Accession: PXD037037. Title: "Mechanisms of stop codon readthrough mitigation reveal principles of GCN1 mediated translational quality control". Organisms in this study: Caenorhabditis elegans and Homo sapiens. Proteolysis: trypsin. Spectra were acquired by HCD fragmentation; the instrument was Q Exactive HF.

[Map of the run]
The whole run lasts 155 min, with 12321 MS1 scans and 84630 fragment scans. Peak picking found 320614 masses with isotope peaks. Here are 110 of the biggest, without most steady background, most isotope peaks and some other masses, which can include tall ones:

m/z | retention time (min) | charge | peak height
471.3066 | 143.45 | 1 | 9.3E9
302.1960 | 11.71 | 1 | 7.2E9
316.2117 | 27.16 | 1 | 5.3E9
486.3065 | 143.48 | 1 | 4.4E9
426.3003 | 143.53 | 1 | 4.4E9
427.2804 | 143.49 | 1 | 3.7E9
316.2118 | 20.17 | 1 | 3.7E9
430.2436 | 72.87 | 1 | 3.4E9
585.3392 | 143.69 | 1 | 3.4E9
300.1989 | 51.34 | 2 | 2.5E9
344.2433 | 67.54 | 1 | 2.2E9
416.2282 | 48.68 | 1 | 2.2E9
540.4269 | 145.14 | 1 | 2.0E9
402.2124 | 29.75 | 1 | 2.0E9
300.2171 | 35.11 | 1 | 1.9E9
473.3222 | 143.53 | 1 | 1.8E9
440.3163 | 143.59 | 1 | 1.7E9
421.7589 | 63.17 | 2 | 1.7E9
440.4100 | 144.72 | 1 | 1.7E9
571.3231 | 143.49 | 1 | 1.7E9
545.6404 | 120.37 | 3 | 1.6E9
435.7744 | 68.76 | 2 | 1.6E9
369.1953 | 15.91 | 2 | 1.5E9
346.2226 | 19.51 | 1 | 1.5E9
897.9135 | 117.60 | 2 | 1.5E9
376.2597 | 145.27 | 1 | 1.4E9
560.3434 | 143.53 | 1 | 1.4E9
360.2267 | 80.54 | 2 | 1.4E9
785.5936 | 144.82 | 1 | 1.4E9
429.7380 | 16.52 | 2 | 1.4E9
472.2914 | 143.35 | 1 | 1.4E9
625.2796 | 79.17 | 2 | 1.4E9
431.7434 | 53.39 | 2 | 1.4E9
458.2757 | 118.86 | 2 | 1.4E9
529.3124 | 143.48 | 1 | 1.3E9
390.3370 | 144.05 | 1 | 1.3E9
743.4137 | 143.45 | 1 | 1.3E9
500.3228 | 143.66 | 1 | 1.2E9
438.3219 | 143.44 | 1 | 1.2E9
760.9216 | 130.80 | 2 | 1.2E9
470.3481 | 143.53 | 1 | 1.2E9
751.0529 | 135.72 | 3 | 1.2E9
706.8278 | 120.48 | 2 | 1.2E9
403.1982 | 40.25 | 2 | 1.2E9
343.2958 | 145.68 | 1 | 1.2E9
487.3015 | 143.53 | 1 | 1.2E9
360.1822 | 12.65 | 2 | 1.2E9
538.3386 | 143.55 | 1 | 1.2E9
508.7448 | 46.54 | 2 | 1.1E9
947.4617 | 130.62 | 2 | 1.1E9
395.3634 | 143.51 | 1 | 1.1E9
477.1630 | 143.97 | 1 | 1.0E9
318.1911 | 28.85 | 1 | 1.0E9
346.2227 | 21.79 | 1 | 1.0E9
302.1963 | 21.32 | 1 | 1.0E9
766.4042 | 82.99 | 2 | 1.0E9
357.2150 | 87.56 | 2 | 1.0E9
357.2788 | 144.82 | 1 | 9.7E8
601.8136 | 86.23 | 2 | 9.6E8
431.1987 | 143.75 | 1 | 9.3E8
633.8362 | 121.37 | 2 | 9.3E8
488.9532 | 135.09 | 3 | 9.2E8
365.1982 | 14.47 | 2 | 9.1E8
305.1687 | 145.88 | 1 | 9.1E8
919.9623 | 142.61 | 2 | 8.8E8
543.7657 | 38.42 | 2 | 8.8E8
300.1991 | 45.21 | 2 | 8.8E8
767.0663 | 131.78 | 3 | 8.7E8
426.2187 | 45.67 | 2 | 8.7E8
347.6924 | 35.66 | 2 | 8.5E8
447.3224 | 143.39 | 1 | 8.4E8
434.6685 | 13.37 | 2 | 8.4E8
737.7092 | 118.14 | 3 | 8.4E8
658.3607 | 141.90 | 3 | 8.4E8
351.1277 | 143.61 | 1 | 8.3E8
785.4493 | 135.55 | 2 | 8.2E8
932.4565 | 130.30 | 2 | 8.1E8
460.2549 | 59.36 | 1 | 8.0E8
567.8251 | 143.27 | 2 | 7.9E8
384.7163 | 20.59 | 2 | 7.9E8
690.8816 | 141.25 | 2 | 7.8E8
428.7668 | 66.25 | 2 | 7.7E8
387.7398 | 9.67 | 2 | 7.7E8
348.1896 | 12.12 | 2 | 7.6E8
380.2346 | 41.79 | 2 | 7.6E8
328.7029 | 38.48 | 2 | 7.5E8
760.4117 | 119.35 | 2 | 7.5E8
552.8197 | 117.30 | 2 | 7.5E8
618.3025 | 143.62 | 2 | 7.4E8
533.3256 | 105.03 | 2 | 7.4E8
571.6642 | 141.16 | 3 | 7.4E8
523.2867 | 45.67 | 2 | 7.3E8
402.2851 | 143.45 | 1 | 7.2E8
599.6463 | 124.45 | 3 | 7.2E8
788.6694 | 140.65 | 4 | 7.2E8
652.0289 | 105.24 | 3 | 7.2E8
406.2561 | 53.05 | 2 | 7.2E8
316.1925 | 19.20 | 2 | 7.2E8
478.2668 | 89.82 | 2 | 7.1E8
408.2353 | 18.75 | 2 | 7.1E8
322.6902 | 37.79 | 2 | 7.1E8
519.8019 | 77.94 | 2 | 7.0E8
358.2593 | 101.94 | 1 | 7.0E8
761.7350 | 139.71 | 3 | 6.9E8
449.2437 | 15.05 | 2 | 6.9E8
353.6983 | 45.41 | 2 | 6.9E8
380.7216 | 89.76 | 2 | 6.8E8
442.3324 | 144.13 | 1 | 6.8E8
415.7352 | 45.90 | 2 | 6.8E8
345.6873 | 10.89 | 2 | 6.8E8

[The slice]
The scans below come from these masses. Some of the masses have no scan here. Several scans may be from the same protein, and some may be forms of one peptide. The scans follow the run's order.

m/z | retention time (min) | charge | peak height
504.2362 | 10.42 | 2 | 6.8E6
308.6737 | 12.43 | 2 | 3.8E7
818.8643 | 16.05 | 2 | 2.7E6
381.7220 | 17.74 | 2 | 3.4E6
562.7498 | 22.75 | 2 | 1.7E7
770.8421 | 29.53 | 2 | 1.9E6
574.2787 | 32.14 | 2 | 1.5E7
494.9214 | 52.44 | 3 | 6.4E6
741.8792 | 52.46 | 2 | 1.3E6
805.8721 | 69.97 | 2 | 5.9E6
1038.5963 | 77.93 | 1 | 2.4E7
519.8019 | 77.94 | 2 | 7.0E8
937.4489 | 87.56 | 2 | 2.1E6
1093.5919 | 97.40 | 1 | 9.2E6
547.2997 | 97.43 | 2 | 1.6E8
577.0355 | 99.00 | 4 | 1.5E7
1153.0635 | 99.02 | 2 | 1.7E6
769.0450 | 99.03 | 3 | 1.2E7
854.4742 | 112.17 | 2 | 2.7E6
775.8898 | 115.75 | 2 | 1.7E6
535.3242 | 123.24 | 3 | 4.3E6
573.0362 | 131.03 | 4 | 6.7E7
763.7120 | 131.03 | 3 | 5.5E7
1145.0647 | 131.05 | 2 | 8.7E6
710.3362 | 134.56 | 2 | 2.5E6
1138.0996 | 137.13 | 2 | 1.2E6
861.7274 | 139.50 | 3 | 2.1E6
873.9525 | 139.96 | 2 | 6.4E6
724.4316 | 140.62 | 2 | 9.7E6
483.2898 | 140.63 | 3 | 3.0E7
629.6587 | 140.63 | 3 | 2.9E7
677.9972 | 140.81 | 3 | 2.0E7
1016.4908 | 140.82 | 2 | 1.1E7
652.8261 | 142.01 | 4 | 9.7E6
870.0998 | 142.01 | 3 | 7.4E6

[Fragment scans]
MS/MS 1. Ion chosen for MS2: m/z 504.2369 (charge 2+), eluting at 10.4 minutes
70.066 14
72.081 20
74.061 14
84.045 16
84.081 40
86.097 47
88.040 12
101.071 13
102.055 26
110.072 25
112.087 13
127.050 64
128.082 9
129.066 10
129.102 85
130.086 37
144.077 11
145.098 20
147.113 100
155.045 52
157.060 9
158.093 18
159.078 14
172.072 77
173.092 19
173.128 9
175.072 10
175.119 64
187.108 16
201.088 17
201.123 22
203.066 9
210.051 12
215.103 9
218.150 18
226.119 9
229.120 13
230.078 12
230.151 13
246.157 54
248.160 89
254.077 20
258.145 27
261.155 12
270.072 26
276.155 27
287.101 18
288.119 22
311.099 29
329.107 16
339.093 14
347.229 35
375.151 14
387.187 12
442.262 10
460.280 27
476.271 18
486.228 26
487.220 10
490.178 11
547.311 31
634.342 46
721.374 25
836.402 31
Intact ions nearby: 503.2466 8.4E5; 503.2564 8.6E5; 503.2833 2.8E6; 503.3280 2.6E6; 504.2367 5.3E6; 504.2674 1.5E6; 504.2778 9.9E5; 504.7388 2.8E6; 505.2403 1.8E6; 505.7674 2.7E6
Peak identities:
mz,ion
147.113,y1
248.160,y2
347.229,y3
476.271,y4
547.311,y5
634.342,y6
721.374,y7
836.402,y8
172.072,b2
287.101,b3
129.102,y1-H2O
130.086,y1-NH3
230.151,y2-H2O
155.045,b2-NH3
270.072,b3-NH3
144.077,a2
288.119,int SAE
375.151,int SSAE
387.187,int SAEV
72.081,imm V
74.061,imm T
84.045,imm E-H2O
84.081,imm K-NH3
88.040,imm D
102.055,imm E
Candidate: GNDSSAEVTK (prob. 0.99)

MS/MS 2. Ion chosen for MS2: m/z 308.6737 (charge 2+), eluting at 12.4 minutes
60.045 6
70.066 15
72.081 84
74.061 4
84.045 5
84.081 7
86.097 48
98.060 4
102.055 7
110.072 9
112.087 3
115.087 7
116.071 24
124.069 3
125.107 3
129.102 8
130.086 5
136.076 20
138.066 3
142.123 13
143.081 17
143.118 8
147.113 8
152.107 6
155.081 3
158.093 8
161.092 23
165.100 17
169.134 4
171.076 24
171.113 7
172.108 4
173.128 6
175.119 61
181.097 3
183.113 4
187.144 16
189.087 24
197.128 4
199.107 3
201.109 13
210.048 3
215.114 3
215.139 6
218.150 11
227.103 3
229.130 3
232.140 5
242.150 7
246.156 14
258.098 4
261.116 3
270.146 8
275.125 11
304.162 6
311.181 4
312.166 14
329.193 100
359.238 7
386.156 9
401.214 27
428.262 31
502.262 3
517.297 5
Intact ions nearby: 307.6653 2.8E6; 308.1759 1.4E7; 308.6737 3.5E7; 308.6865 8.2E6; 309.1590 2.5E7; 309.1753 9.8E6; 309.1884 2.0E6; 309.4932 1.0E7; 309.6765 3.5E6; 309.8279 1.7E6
Peak identities: no assignments
Candidate: not identified

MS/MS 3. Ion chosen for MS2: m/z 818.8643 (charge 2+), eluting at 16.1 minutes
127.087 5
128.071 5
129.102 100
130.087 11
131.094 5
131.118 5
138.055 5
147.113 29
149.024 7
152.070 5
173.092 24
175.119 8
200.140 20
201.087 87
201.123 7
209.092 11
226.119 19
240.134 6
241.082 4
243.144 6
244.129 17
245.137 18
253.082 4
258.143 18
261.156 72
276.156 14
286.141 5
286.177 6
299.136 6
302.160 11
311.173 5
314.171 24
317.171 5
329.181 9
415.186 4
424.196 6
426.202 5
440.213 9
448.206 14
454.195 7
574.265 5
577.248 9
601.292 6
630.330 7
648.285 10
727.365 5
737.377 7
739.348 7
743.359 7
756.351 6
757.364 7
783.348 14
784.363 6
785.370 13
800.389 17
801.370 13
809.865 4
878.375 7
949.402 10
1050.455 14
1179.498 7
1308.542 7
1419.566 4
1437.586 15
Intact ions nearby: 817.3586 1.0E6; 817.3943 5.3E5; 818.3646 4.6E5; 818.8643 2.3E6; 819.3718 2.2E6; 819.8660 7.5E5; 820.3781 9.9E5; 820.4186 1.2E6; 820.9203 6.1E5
Peak identities:
mz,ion
147.113,y1
276.156,y2
448.206,y4
577.248,y5
648.285,y6
878.375,y8
949.402,y9
1050.455,y10
1179.498,y11
1308.542,y12
1437.586,y13
783.348,y14(2+)
200.140,b2
329.181,b3
129.102,y1-H2O
130.087,y1-NH3
258.143,y2-H2O
1419.566,y13-H2O
311.173,b3-H2O
440.213,b4-H2O
809.865,precursor-H2O(2+)
Candidate: AKEEETATEAEGDEK (prob. 0.99)

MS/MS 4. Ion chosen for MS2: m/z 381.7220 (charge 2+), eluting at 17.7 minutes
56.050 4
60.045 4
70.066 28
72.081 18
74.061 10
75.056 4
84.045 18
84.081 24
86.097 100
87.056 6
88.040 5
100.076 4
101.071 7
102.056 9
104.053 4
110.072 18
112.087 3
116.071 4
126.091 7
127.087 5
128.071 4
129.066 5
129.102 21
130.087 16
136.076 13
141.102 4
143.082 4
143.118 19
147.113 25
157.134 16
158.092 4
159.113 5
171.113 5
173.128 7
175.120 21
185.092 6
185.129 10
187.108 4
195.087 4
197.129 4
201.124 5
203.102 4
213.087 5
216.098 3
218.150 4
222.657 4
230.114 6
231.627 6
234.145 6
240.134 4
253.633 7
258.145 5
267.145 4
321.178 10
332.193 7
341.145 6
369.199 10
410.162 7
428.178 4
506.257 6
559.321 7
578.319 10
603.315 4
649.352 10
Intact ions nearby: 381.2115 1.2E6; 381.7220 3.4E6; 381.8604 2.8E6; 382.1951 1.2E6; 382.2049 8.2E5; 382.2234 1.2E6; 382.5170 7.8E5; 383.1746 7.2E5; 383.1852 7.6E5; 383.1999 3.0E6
Peak identities:
mz,ion
147.113,y1
234.145,y2
321.178,y3
578.319,y6
649.352,y7
185.129,b2
129.102,y1-H2O
130.087,y1-NH3
157.134,a2
230.114,int AAS
240.134,int ASV-H2O
258.145,int ASV
60.045,imm S
72.081,imm V
84.081,imm K-NH3
86.097,imm L/I
Candidate: IAASVSSK (prob. 0.98)

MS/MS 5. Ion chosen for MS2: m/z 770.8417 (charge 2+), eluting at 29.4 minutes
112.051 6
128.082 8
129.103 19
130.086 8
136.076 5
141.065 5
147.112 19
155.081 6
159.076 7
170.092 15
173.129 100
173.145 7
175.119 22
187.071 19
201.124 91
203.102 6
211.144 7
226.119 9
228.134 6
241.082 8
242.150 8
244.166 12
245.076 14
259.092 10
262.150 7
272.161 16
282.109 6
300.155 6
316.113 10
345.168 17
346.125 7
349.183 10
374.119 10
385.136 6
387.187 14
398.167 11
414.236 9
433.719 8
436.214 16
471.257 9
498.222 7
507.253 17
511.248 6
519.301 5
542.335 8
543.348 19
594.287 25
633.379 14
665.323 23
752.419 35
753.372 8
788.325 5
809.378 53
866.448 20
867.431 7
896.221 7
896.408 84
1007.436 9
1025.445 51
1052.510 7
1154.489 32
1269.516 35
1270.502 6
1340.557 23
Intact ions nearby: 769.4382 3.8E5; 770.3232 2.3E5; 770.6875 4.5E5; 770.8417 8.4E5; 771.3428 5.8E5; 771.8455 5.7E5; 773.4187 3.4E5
Peak identities:
mz,ion
175.119,y1
262.150,y2
349.183,y3
436.214,y4
507.253,y5
594.287,y6
665.323,y7
809.378,y9
896.408,y10
1025.445,y11
1154.489,y12
1269.516,y13
1340.557,y14
201.124,b2
272.161,b3
387.187,b4
1007.436,y11-H2O
498.222,b5-H2O
173.129,a2
244.166,a3
141.065,int SA-H2O
159.076,int SA
187.071,int AD
241.082,int EE-H2O
245.076,int DE
259.092,int EE
300.155,int LAD
316.113,int ADE
346.125,int EES
374.119,int DEE
Candidate: SLADEESGSASASSSR (prob. 0.99)

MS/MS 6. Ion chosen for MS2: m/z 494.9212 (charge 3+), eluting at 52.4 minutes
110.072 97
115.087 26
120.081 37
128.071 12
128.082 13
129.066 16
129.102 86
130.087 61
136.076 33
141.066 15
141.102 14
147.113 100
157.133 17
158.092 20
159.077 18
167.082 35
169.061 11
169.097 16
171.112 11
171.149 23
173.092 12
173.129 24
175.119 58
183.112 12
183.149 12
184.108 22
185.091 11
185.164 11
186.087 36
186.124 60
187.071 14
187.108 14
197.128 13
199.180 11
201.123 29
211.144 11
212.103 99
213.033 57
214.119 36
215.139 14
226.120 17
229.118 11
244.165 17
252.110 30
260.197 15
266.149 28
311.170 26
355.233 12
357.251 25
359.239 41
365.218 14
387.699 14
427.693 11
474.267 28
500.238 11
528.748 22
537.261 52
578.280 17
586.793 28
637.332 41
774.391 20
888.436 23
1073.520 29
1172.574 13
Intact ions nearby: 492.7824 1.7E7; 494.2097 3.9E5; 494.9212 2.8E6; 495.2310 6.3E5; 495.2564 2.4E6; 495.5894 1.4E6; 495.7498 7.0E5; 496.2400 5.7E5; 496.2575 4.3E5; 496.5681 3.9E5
Peak identities:
mz,ion
175.119,y1
359.239,y3
474.267,y4
637.332,y5
774.391,y6
387.699,y6(2+)
888.436,y7
1073.520,y9
537.261,y9(2+)
1172.574,y10
586.793,y10(2+)
212.103,b2
311.170,b3
158.092,y1-NH3
500.238,y8-NH3(2+)
528.748,y9-NH3(2+)
578.280,y10-NH3(2+)
184.108,a2
110.072,imm H
136.076,imm Y
Candidate: PNVVGQNHYDIAR (prob. 0.99)

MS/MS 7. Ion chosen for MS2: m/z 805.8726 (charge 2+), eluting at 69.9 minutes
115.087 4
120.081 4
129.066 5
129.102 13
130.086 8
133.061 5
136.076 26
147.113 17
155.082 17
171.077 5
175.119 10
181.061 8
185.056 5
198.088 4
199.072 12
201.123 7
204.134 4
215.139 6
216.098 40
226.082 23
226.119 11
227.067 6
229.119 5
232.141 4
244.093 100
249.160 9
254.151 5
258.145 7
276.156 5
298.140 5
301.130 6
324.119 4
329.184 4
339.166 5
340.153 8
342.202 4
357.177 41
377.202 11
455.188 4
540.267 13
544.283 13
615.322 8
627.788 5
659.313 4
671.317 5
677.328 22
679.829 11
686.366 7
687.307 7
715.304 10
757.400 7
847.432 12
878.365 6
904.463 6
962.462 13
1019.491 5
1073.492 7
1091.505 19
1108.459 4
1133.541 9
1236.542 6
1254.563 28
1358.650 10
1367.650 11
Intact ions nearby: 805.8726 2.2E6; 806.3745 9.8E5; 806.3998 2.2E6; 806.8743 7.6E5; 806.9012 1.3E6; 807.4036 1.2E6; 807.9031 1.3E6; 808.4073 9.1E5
Peak identities:
mz,ion
147.113,y1
276.156,y2
377.202,y3
540.267,y4
677.328,y5
847.432,y7
962.462,y8
1091.505,y9
1254.563,y10
627.788,y10(2+)
1367.650,y11
244.093,b2
357.177,b3
129.102,y1-H2O
130.086,y1-NH3
258.145,y2-H2O
659.313,y5-H2O
1073.492,y9-H2O
1236.542,y10-H2O
226.082,b2-H2O
227.067,b2-NH3
339.166,b3-H2O
340.153,b3-NH3
216.098,a2
329.184,a3
301.130,int HY
136.076,imm Y
Candidate: NELYEDGIHYTEK (prob. 0.99)

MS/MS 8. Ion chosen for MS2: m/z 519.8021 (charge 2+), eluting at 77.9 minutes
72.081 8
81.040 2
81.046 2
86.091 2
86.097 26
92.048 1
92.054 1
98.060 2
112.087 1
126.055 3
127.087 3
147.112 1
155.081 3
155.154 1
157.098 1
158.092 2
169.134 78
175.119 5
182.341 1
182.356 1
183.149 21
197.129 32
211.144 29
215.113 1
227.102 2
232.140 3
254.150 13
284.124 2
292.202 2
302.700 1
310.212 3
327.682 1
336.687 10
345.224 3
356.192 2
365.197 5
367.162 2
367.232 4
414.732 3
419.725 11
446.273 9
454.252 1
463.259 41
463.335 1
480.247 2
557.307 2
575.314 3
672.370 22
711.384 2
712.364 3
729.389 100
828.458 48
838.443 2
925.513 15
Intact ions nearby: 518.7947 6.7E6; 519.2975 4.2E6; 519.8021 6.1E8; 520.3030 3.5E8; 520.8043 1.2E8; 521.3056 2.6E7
Peak identities:
mz,ion
175.119,y1
232.140,y2
345.224,y3
446.273,y4
575.314,y5
672.370,y6
336.687,y6(2+)
729.389,y7
365.197,y7(2+)
828.458,y8
414.732,y8(2+)
925.513,y9
463.259,y9(2+)
211.144,b2
310.212,b3
367.232,b4
158.092,y1-NH3
215.113,y2-NH3
557.307,y5-H2O
327.682,y6-H2O(2+)
711.384,y7-H2O
712.364,y7-NH3
356.192,y7-H2O(2+)
454.252,y9-H2O(2+)
292.202,b3-H2O
183.149,a2
127.087,int GP-CO
155.081,int GP
157.098,int VG
169.134,int PV-CO
197.129,int PV
227.102,int PE
254.150,int PVG
284.124,int GPE
480.247,int PVGPE
72.081,imm V
86.097,imm L/I
112.087,imm R-NH3
Candidate: IPVGPETLGR (prob. 0.99)

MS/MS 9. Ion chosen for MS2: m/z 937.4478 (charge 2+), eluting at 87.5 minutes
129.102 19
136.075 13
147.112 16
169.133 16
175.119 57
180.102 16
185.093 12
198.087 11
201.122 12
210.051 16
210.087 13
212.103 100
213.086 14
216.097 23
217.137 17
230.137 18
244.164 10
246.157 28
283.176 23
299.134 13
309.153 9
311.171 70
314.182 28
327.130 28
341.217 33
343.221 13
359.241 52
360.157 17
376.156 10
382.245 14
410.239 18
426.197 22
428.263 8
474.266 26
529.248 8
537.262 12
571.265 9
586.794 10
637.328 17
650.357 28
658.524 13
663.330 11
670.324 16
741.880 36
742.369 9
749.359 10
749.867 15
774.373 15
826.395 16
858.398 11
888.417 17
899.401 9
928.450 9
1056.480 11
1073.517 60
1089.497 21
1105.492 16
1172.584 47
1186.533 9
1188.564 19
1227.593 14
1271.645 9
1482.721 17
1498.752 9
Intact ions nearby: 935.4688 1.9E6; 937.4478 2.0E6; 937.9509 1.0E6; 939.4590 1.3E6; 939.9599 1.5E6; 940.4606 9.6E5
Compared with scan 6, this peptide measures about 391.14 Da heavier. Shared peaks include that scan's y3, y4, y5, y7, y9, y9(2+), y10 and y10(2+).
Peak identities:
mz,ion
175.119,y1
246.157,y2
359.241,y3
474.266,y4
637.328,y5
888.417,y7
1073.517,y9
537.262,y9(2+)
1172.584,y10
586.794,y10(2+)
1271.645,y11
1498.752,y13
749.867,y13(2+)
376.156,b3
858.398,b8
1056.480,y9-NH3
928.450,precursor-H2O(2+)
136.075,imm Y
Candidate: IM[Oxidation]DP[Oxidation]NVVGQNHYDIAR (prob. 0.70)

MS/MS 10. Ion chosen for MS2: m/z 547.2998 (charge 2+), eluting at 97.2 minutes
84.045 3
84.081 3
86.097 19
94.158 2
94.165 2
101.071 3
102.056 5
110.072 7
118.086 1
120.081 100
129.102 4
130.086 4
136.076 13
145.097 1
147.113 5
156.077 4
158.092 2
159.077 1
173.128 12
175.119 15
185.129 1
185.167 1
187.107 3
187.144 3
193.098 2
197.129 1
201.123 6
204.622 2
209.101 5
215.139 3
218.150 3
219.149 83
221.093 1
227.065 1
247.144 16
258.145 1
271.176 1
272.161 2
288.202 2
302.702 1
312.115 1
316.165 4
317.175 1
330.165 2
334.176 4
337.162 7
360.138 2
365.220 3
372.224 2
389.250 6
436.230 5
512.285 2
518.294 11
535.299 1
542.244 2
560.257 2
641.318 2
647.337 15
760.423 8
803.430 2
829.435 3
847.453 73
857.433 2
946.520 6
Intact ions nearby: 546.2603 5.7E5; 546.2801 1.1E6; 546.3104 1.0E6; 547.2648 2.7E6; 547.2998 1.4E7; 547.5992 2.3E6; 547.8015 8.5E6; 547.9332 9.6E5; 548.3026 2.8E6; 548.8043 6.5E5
Peak identities:
mz,ion
175.119,y1
288.202,y2
389.250,y3
518.294,y4
647.337,y5
760.423,y6
847.453,y7
946.520,y8
247.144,b2
334.176,b3
158.092,y1-NH3
271.176,y2-NH3
372.224,y3-NH3
829.435,y7-H2O
316.165,b3-H2O
219.149,a2
173.128,int SL-CO
187.107,int VS
187.144,int TI-CO
197.129,int TI-H2O
201.123,int SL
215.139,int TI
330.165,int SLE
360.138,int EET
84.045,imm E-H2O
86.097,imm L/I
102.056,imm E
120.081,imm F
Candidate: FVSLEETIR (prob. 0.99)

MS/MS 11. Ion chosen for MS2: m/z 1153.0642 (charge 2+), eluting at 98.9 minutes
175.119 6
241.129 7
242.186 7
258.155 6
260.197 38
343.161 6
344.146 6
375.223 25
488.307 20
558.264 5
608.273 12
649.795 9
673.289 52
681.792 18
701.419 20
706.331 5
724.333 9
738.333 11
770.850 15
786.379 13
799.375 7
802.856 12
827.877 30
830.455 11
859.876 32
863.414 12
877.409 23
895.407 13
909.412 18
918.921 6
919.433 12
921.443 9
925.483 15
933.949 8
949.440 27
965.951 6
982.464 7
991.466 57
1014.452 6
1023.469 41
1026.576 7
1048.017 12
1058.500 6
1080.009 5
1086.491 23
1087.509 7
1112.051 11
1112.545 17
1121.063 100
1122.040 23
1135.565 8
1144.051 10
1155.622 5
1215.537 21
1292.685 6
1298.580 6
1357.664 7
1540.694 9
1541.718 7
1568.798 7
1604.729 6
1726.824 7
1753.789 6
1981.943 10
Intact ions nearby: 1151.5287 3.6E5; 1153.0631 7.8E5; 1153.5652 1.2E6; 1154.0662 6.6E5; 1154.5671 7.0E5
Peak identities:
mz,ion
260.197,y2
375.223,y3
488.307,y4
701.419,y7
830.455,y8
258.155,b2
558.264,b5
673.289,b6
786.379,b7
949.440,b8
1086.491,b9
1215.537,b10
608.273,b10(2+)
681.792,b11(2+)
738.333,b12(2+)
802.856,b13(2+)
859.876,b15(2+)
909.412,b16(2+)
965.951,b17(2+)
1023.469,b18(2+)
1080.009,b19(2+)
242.186,y2-H2O
1155.622,y11-CH4SO
1292.685,y12-CH4SO
241.129,b2-NH3
1298.580,b11-CH4SO
1540.694,b13-CH4SO
1014.452,b18-H2O(2+)
921.443,a8
1058.500,a9
1121.063,precursor-CH4SO(2+)
1144.051,precursor-H2O(2+)
343.161,int NDL
Candidate: TREGNDLYHEM[Oxidation]IEGGVIDLK (prob. 0.99)

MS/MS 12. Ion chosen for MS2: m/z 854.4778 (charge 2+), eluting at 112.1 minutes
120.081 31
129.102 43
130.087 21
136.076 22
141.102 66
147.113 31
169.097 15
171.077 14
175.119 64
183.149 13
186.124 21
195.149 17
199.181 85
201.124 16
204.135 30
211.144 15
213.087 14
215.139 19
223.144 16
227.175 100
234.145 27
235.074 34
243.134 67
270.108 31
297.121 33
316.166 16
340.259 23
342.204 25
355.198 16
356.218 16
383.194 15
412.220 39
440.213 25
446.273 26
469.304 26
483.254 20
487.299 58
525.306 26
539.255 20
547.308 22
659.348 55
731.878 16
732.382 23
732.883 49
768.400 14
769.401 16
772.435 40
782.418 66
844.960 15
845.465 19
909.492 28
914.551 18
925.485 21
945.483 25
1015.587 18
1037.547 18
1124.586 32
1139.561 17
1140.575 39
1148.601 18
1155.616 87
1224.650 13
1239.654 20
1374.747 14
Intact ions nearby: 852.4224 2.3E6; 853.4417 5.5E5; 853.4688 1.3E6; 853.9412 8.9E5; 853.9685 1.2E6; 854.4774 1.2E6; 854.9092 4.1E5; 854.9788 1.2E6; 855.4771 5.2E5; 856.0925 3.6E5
Peak identities:
mz,ion
175.119,y1
487.299,y4
659.348,y6
772.435,y7
925.485,y8
1140.575,y10
1239.654,y11
227.175,b2
340.259,b3
469.304,b4
525.306,b9(2+)
732.382,y13-H2O(2+)
732.883,y13-NH3(2+)
199.181,a2
845.465,precursor-H2O(2+)
342.204,int LEV
356.218,int ILE
Candidate: LILEVSQH[Oxidation]LGDNVVR (prob. 0.40)

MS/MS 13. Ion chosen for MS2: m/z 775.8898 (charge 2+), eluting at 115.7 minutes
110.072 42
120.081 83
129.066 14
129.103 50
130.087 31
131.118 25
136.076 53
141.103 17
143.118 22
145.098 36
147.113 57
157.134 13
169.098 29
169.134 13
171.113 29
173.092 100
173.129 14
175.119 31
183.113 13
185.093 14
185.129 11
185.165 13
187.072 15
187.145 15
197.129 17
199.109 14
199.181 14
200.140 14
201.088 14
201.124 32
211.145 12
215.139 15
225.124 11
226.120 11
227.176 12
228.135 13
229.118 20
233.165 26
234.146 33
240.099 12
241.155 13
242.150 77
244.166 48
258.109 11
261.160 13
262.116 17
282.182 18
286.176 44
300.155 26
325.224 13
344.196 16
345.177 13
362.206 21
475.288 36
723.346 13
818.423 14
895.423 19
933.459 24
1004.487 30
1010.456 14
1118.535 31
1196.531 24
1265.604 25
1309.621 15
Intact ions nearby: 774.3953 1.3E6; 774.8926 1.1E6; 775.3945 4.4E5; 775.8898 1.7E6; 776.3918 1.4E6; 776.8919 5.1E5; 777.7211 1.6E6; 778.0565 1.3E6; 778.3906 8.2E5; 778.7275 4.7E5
Peak identities:
mz,ion
147.113,y1
234.146,y2
362.206,y3
475.288,y4
818.423,y7
933.459,y8
1004.487,y9
1118.535,y10
1265.604,y11
173.092,b2
286.176,b3
129.103,y1-H2O
130.087,y1-NH3
344.196,y3-H2O
345.177,y3-NH3
145.098,a2
120.081,imm F
Candidate: TAIFNADDDILQSK (prob. 0.99)

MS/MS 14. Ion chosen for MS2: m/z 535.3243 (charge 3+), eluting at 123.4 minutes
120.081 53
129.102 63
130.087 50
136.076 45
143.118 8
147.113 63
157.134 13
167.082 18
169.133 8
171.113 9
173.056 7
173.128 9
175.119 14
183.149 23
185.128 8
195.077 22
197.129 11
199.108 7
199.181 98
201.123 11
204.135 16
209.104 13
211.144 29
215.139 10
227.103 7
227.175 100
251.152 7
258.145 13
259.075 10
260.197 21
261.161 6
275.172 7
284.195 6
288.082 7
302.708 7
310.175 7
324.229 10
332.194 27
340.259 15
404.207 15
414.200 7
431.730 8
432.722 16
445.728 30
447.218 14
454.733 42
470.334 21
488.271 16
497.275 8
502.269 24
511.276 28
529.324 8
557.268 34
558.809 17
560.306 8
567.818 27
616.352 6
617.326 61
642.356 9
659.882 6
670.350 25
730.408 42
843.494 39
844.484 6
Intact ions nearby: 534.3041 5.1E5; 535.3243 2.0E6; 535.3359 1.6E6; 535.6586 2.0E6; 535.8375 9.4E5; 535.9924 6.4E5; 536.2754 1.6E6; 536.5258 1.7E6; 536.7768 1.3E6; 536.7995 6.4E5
Peak identities:
mz,ion
147.113,y1
260.197,y2
470.334,y4
557.268,b5
670.350,b6
404.207,b7(2+)
454.733,b8(2+)
511.276,b9(2+)
567.818,b10(2+)
129.102,y1-H2O
130.087,y1-NH3
445.728,b8-H2O(2+)
502.269,b9-H2O(2+)
558.809,b10-H2O(2+)
642.356,a6
529.324,precursor-H2O(3+)
324.229,int LLP
Candidate: REAAELHTLLPLLK (prob. 0.99)

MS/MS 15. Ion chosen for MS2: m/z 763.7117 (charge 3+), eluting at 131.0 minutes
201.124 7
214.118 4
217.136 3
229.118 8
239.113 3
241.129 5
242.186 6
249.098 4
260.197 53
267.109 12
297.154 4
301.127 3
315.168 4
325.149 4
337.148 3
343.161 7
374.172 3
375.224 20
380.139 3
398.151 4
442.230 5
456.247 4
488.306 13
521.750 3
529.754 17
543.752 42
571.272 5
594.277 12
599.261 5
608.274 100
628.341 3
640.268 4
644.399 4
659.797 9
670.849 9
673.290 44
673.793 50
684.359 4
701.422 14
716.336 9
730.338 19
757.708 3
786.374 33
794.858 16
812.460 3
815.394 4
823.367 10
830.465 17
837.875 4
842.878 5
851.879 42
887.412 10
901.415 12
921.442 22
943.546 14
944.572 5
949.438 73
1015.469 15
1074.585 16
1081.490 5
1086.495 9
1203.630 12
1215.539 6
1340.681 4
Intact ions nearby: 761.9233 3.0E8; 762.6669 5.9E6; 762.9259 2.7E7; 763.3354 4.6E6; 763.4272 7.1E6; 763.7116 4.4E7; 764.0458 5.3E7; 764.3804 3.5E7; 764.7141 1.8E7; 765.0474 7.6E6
Relative to scan 11, the neutral mass is about 16.00 Da lighter. Recurring here: that scan's b9, b10, b10(2+), y2, y3, y4, y7 and y8. Moved by the same mass, divided by the ion's charge: that scan's b11(2+) to 673.793, b12(2+) to 730.338, b13(2+) to 794.858, b15(2+) to 851.879, b16(2+) to 901.415.
Peak identities:
mz,ion
260.197,y2
375.224,y3
488.306,y4
644.399,y6
701.422,y7
830.465,y8
943.546,y9
1074.585,y10
1203.630,y11
1340.681,y12
670.849,y12(2+)
673.290,b6
337.148,b6(2+)
786.374,b7
949.438,b8
1086.495,b9
543.752,b9(2+)
1215.539,b10
608.274,b10(2+)
673.793,b11(2+)
730.338,b12(2+)
794.858,b13(2+)
823.367,b14(2+)
851.879,b15(2+)
901.415,b16(2+)
1015.469,b18(2+)
242.186,y2-H2O
812.460,y8-H2O
241.129,b2-NH3
842.878,b15-H2O(2+)
921.442,a8
757.708,precursor-H2O(3+)
201.124,int DL-CO
214.118,int GGV
229.118,int DL
239.113,int HE-CO
249.098,int HE-H2O
267.109,int HE
301.127,int YH
343.161,int NDL
374.172,int EMI
380.139,int HEM-H2O
398.151,int HEM
Candidate: TREGNDLYHEMIEGGVIDLK (prob. 0.99)

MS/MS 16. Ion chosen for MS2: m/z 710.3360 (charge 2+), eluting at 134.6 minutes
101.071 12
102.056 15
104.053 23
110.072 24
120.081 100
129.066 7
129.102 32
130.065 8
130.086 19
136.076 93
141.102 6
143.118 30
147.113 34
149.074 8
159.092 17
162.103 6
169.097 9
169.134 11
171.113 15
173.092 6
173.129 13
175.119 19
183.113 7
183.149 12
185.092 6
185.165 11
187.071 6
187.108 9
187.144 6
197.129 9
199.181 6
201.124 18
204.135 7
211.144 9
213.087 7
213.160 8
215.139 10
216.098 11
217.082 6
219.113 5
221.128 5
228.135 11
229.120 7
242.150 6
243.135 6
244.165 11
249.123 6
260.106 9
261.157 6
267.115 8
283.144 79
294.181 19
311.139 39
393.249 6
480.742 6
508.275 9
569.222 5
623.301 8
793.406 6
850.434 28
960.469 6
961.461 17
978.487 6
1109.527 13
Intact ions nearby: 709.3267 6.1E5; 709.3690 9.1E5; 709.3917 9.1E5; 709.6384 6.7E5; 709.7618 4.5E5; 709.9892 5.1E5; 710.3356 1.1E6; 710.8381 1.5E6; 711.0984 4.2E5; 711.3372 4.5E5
Peak identities:
mz,ion
147.113,y1
294.181,y2
393.249,y3
508.275,y4
623.301,y5
793.406,y7
850.434,y8
978.487,y9
1109.527,y10
311.139,b2
129.102,y1-H2O
130.086,y1-NH3
960.469,y9-H2O
961.461,y9-NH3
480.742,y9-H2O(2+)
283.144,a2
143.118,int GI-CO
171.113,int GI
201.124,int ID-CO
228.135,int GGI
229.120,int ID
260.106,int MQ
101.071,imm Q
104.053,imm M
120.081,imm F
136.076,imm Y
Candidate: FYMQGGIDDVFK (prob. 0.99)

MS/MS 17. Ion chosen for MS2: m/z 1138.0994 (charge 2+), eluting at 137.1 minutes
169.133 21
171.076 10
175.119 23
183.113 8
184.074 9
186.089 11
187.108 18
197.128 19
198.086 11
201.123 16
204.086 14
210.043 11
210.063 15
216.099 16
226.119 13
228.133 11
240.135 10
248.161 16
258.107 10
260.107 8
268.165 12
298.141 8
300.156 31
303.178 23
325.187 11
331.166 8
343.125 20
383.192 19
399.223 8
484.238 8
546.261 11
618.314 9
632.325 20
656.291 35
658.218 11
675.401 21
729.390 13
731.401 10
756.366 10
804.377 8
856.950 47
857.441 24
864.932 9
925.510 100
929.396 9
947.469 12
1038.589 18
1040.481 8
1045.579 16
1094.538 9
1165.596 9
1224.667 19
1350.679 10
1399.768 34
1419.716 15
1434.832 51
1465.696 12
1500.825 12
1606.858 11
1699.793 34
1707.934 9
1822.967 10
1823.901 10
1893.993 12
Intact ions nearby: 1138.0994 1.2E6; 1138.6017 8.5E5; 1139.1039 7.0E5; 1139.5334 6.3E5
Peak identities:
mz,ion
175.119,y1
729.390,y7
925.510,y9
1038.589,y10
1434.832,y13
1606.858,y15
1707.934,y16
1822.967,y17
1893.993,y18
1045.579,y20(2+)
186.089,b2
1350.679,b13
268.165,int PVA
325.187,int QPV
383.192,int PVAD
484.238,int PVADT
Candidate: GQPVADTGDPIK[Carboxymethyl]IPVGPETLGR (prob. 0.40)

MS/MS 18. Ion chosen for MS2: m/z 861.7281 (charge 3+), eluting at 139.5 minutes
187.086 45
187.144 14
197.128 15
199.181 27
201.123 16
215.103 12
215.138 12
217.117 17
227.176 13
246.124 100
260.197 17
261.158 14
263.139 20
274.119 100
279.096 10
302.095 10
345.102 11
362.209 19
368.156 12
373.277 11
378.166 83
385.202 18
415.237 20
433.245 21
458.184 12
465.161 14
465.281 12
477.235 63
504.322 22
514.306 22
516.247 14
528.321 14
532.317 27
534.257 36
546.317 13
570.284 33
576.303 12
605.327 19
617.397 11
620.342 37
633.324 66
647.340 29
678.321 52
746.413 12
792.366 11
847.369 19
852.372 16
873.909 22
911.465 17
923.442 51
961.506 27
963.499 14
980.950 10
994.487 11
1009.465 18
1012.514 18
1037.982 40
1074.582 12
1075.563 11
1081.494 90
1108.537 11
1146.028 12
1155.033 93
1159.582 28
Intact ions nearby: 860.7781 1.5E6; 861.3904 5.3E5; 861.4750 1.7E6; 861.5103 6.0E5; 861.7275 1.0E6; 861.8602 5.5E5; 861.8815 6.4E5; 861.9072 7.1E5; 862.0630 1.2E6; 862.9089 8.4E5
Peak identities:
mz,ion
570.284,y9(2+)
678.321,y11(2+)
873.909,y14(2+)
923.442,y15(2+)
980.950,y16(2+)
1009.465,y17(2+)
1037.982,y18(2+)
1081.494,y19(2+)
1155.033,y20(2+)
274.119,b2
1146.028,y20-H2O(2+)
246.124,a2
378.166,int DVY
Candidate: SWFSGGDVYLDTDRTFYGPNER isolated at M+1 (prob. 0.90)

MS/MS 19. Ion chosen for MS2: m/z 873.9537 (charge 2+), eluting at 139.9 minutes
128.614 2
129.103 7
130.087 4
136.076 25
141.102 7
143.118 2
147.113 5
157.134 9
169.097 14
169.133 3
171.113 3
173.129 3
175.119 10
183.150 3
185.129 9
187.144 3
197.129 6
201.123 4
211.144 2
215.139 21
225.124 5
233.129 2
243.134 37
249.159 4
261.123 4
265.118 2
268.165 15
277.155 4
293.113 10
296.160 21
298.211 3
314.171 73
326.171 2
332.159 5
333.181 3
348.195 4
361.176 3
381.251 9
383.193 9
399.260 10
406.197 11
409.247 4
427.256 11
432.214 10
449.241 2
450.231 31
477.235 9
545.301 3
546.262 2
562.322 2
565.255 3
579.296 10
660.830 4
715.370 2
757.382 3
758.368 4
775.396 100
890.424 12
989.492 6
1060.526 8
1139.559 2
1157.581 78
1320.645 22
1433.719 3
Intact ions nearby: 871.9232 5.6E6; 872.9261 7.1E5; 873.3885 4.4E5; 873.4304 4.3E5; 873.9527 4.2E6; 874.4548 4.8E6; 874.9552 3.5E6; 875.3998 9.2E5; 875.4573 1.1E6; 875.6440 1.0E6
Peak identities:
mz,ion
175.119,y1
450.231,y4
565.255,y5
775.396,y7
890.424,y8
989.492,y9
1060.526,y10
1157.581,y11
579.296,y11(2+)
1320.645,y12
660.830,y12(2+)
1433.719,y13
243.134,b2
314.171,b3
427.256,b4
757.382,y7-H2O
758.368,y7-NH3
225.124,b2-H2O
296.160,b3-H2O
409.247,b4-H2O
215.139,a2
399.260,a4
141.102,int PA-CO
143.118,int AV-CO
157.134,int LA-CO
169.097,int PA
171.113,int AV
183.150,int PL-CO
185.129,int LA
211.144,int PL
233.129,int YP-CO
249.159,int IY-CO
261.123,int YP
268.165,int PAV
277.155,int IY
298.211,int LAI
326.171,int DPL
332.159,int YPA
348.195,int AIY
383.193,int PAVD
136.076,imm Y
Candidate: ELAIYPAVDPLDSTSR (prob. 0.99)

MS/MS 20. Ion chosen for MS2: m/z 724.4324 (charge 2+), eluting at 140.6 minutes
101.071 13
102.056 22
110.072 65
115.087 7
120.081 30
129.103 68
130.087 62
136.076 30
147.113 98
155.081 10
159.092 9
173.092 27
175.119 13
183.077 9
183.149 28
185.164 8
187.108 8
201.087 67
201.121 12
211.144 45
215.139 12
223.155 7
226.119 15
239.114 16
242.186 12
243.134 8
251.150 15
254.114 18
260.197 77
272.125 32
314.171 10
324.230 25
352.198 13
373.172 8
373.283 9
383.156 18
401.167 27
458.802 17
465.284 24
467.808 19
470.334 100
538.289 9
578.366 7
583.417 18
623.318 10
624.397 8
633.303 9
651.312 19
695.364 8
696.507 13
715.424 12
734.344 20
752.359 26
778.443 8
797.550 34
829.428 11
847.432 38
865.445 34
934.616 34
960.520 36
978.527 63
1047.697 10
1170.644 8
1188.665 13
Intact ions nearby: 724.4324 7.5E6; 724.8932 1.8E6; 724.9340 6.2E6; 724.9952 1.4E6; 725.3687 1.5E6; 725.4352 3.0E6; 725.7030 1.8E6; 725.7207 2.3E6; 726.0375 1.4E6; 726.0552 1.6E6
Against scan 14, this peptide measures about 156.10 Da lighter. The peaks in common include that scan's y1, y2 and y4. Moved by the same mass: that scan's b5 to 401.167 (b4 here).
Peak identities:
mz,ion
147.113,y1
260.197,y2
373.283,y3
470.334,y4
583.417,y5
696.507,y6
797.550,y7
934.616,y8
467.808,y8(2+)
1047.697,y9
624.397,y11(2+)
201.087,b2
272.125,b3
401.167,b4
651.312,b6
752.359,b7
865.445,b8
978.527,b9
538.289,b10(2+)
1188.665,b11
129.103,y1-H2O
130.087,y1-NH3
242.186,y2-H2O
458.802,y8-H2O(2+)
183.077,b2-H2O
254.114,b3-H2O
383.156,b4-H2O
633.303,b6-H2O
734.344,b7-H2O
847.432,b8-H2O
960.520,b9-H2O
1170.644,b11-H2O
102.056,a1
173.092,a2
373.172,a4
623.318,a6
715.424,precursor-H2O(2+)
183.149,int LP-CO
211.144,int LP
215.139,int TL
223.155,int LH-CO
239.114,int HT
243.134,int EL
251.150,int LH
314.171,int AEL
324.230,int LLP
352.198,int LHT
465.284,int LHTL
110.072,imm H
Candidate: EAAELHTLLPLLK (prob. 0.99)

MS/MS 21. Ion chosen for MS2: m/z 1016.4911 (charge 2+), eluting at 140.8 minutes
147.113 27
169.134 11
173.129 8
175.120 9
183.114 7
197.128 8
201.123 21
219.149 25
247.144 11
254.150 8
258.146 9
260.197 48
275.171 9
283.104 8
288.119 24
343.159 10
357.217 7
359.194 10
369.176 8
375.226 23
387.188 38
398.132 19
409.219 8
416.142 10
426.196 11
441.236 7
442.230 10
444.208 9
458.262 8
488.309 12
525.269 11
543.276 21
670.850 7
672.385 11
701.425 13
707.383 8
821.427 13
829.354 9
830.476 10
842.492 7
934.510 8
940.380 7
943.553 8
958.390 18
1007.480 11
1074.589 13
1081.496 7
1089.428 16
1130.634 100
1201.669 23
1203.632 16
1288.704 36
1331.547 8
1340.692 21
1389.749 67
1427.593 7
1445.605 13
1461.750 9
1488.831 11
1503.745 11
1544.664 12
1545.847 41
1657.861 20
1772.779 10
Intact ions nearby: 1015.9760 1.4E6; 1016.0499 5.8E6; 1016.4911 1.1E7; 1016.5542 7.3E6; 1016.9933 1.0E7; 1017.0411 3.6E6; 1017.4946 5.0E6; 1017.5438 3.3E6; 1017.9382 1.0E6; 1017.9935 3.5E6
Compared with scan 15, this peptide measures about 257.15 Da lighter. Shared peaks include that scan's y4, y7, y8, y9, y10, y11, y12 and y12(2+). Moved by the same mass: scan 15's b6 to 416.142 (b4 here), b9 to 829.354 (b7 here), b10 to 958.390 (b8 here).
Peak identities:
mz,ion
147.113,y1
260.197,y2
375.226,y3
488.309,y4
701.425,y7
830.476,y8
943.553,y9
1074.589,y10
1203.632,y11
1340.692,y12
670.850,y12(2+)
1503.745,y13
416.142,b4
829.354,b7
958.390,b8
1089.428,b9
1331.547,b11
1445.605,b13
1544.664,b14
1772.779,b16
357.217,y3-H2O
283.104,b3-H2O
398.132,b4-H2O
940.380,b8-H2O
1427.593,b13-H2O
1007.480,precursor-H2O(2+)
Candidate: EGNDLYHEMIEGGVIDLK (prob. 0.99)
Probable second peptide in the scan: VTADVGVTSAPVINAAGVFSR, 2+, precursor 1016.05. Ions: y1 175.120, b2 201.123, b4 387.188, y3 409.219, b6 543.276, y7 707.383, y8 821.427, y9 934.510, y11 1130.634, y12 1201.669, y13 1288.704, y14 1389.749, y16 1545.847

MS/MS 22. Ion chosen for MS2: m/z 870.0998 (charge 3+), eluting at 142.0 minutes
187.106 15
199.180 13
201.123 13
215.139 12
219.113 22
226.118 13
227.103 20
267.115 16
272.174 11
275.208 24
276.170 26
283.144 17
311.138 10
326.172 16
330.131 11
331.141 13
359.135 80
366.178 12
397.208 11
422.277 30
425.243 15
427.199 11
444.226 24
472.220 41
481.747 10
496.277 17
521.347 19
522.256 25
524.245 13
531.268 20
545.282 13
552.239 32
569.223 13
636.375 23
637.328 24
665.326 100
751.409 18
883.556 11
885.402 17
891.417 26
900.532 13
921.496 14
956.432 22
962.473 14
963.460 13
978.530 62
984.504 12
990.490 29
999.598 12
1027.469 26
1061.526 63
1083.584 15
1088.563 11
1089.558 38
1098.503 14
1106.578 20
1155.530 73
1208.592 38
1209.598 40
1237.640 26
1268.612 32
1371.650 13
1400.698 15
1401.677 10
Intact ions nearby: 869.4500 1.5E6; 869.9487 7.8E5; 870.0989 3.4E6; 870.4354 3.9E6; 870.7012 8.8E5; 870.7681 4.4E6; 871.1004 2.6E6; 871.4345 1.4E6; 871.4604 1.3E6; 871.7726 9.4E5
Peak identities:
mz,ion
275.208,y2
422.277,y3
521.347,y4
636.375,y5
751.409,y6
921.496,y8
978.530,y9
1106.578,y10
1237.640,y11
1400.698,y12
552.239,b5
665.326,b6
891.417,b8
990.490,b9
1061.526,b10
531.268,b10(2+)
1208.592,b11
1371.650,b12
1088.563,y10-H2O
1089.558,y10-NH3
545.282,y10-NH3(2+)
963.460,y17-H2O(2+)
522.256,b10-H2O(2+)
524.245,a5
637.328,a6
219.113,int AF
227.103,int PE
276.170,int FK
283.144,int FY-CO
311.138,int FY
326.172,int PEV
330.131,int DDV
366.178,int LDH
397.208,int PEVA
1209.598,b11 13C
Candidate: GELDHLPEVAFYMQGGIDDVFKK (prob. 0.99)

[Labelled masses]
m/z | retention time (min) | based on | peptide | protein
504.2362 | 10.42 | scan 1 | GNDSSAEVTK | sec-62
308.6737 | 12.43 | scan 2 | unknown | -
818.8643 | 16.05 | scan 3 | AKEEETATEAEGDEK | sec-62
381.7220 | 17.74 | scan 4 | IAASVSSK | aak-2
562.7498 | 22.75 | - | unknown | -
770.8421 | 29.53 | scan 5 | SLADEESGSASASSSR | aak-2
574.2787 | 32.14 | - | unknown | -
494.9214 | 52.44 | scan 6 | PNVVGQNHYDIAR | atp-2
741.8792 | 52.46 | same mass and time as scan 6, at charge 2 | PNVVGQNHYDIAR | atp-2
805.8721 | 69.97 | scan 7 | NELYEDGIHYTEK | glrx-22
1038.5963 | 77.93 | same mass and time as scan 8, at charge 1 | IPVGPETLGR | atp-2 (or a close relative)
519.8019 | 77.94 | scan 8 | IPVGPETLGR | atp-2 (or a close relative)
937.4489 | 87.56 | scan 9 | IM[Oxidation]DP[Oxidation]NVVGQNHYDIAR (uncertain) | atp-2, if the peptide is right
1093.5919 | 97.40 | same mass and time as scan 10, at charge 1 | FVSLEETIR | atp-2
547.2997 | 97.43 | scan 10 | FVSLEETIR | atp-2
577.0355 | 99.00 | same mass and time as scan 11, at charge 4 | TREGNDLYHEM[Oxidation]IEGGVIDLK | atp-2
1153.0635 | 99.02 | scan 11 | TREGNDLYHEM[Oxidation]IEGGVIDLK | atp-2
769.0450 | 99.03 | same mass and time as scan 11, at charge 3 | TREGNDLYHEM[Oxidation]IEGGVIDLK | atp-2
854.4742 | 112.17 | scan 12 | LILEVSQH[Oxidation]LGDNVVR (only a guess) | atp-2, if the peptide is right
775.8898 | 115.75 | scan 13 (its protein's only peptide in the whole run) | TAIFNADDDILQSK | fut-2 (rests on one peptide)
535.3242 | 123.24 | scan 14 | REAAELHTLLPLLK | Peroxiredoxin-like 2A (Q22020)
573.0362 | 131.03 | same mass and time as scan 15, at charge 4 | TREGNDLYHEMIEGGVIDLK | atp-2
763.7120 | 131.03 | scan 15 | TREGNDLYHEMIEGGVIDLK | atp-2
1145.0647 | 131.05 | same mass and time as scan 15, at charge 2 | TREGNDLYHEMIEGGVIDLK | atp-2
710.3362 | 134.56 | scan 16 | FYMQGGIDDVFK | atp-2
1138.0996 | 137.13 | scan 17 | GQPVADTGDPIK[Carboxymethyl]IPVGPETLGR (only a guess) | atp-2, if the peptide is right
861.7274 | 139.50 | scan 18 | SWFSGGDVYLDTDRTFYGPNER isolated at M+1 | Peroxiredoxin-like 2A (Q22020)
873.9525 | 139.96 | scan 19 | ELAIYPAVDPLDSTSR | atp-2
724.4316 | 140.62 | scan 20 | EAAELHTLLPLLK | Peroxiredoxin-like 2A (Q22020)
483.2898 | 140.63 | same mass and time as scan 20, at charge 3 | EAAELHTLLPLLK | Peroxiredoxin-like 2A (Q22020)
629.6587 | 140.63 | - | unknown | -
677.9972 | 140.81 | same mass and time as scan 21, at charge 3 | EGNDLYHEMIEGGVIDLK | atp-2
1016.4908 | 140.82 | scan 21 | EGNDLYHEMIEGGVIDLK | atp-2
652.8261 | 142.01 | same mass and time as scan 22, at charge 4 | GELDHLPEVAFYMQGGIDDVFKK | atp-2
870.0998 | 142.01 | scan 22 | GELDHLPEVAFYMQGGIDDVFKK | atp-2

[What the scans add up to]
- Scans 1 and 3: 2 peptides of Translocation protein SEC62 (sec-62, Q18093). These scans cover residues 107-116 and 129-143 of its 364 residues.
- Scans 4 and 5: 2 peptides of 5'-AMP-activated protein kinase catalytic subunit alpha-2 (aak-2, Q95ZQ4). These scans cover residues 437-444 and 535-550 of its 626 residues.
- Scans 6, 8, 10, 11, 15, 16, 19, 21 and 22: 8 peptides of ATP synthase subunit beta, mitochondrial (atp-2, P46561). These scans cover residues 143-152, 249-268, 400-415, 419-431, 490-498 and 506-528 of its 538 residues. 1 of the peptides could also come from a close relative. Scans 9, 12 and 17 may belong here too.
- Scans 14, 18 and 20: 3 peptides of Peroxiredoxin-like 2A (CELE_R53.5, Q22020). These scans cover residues 87-100 and 121-142 of its 219 residues.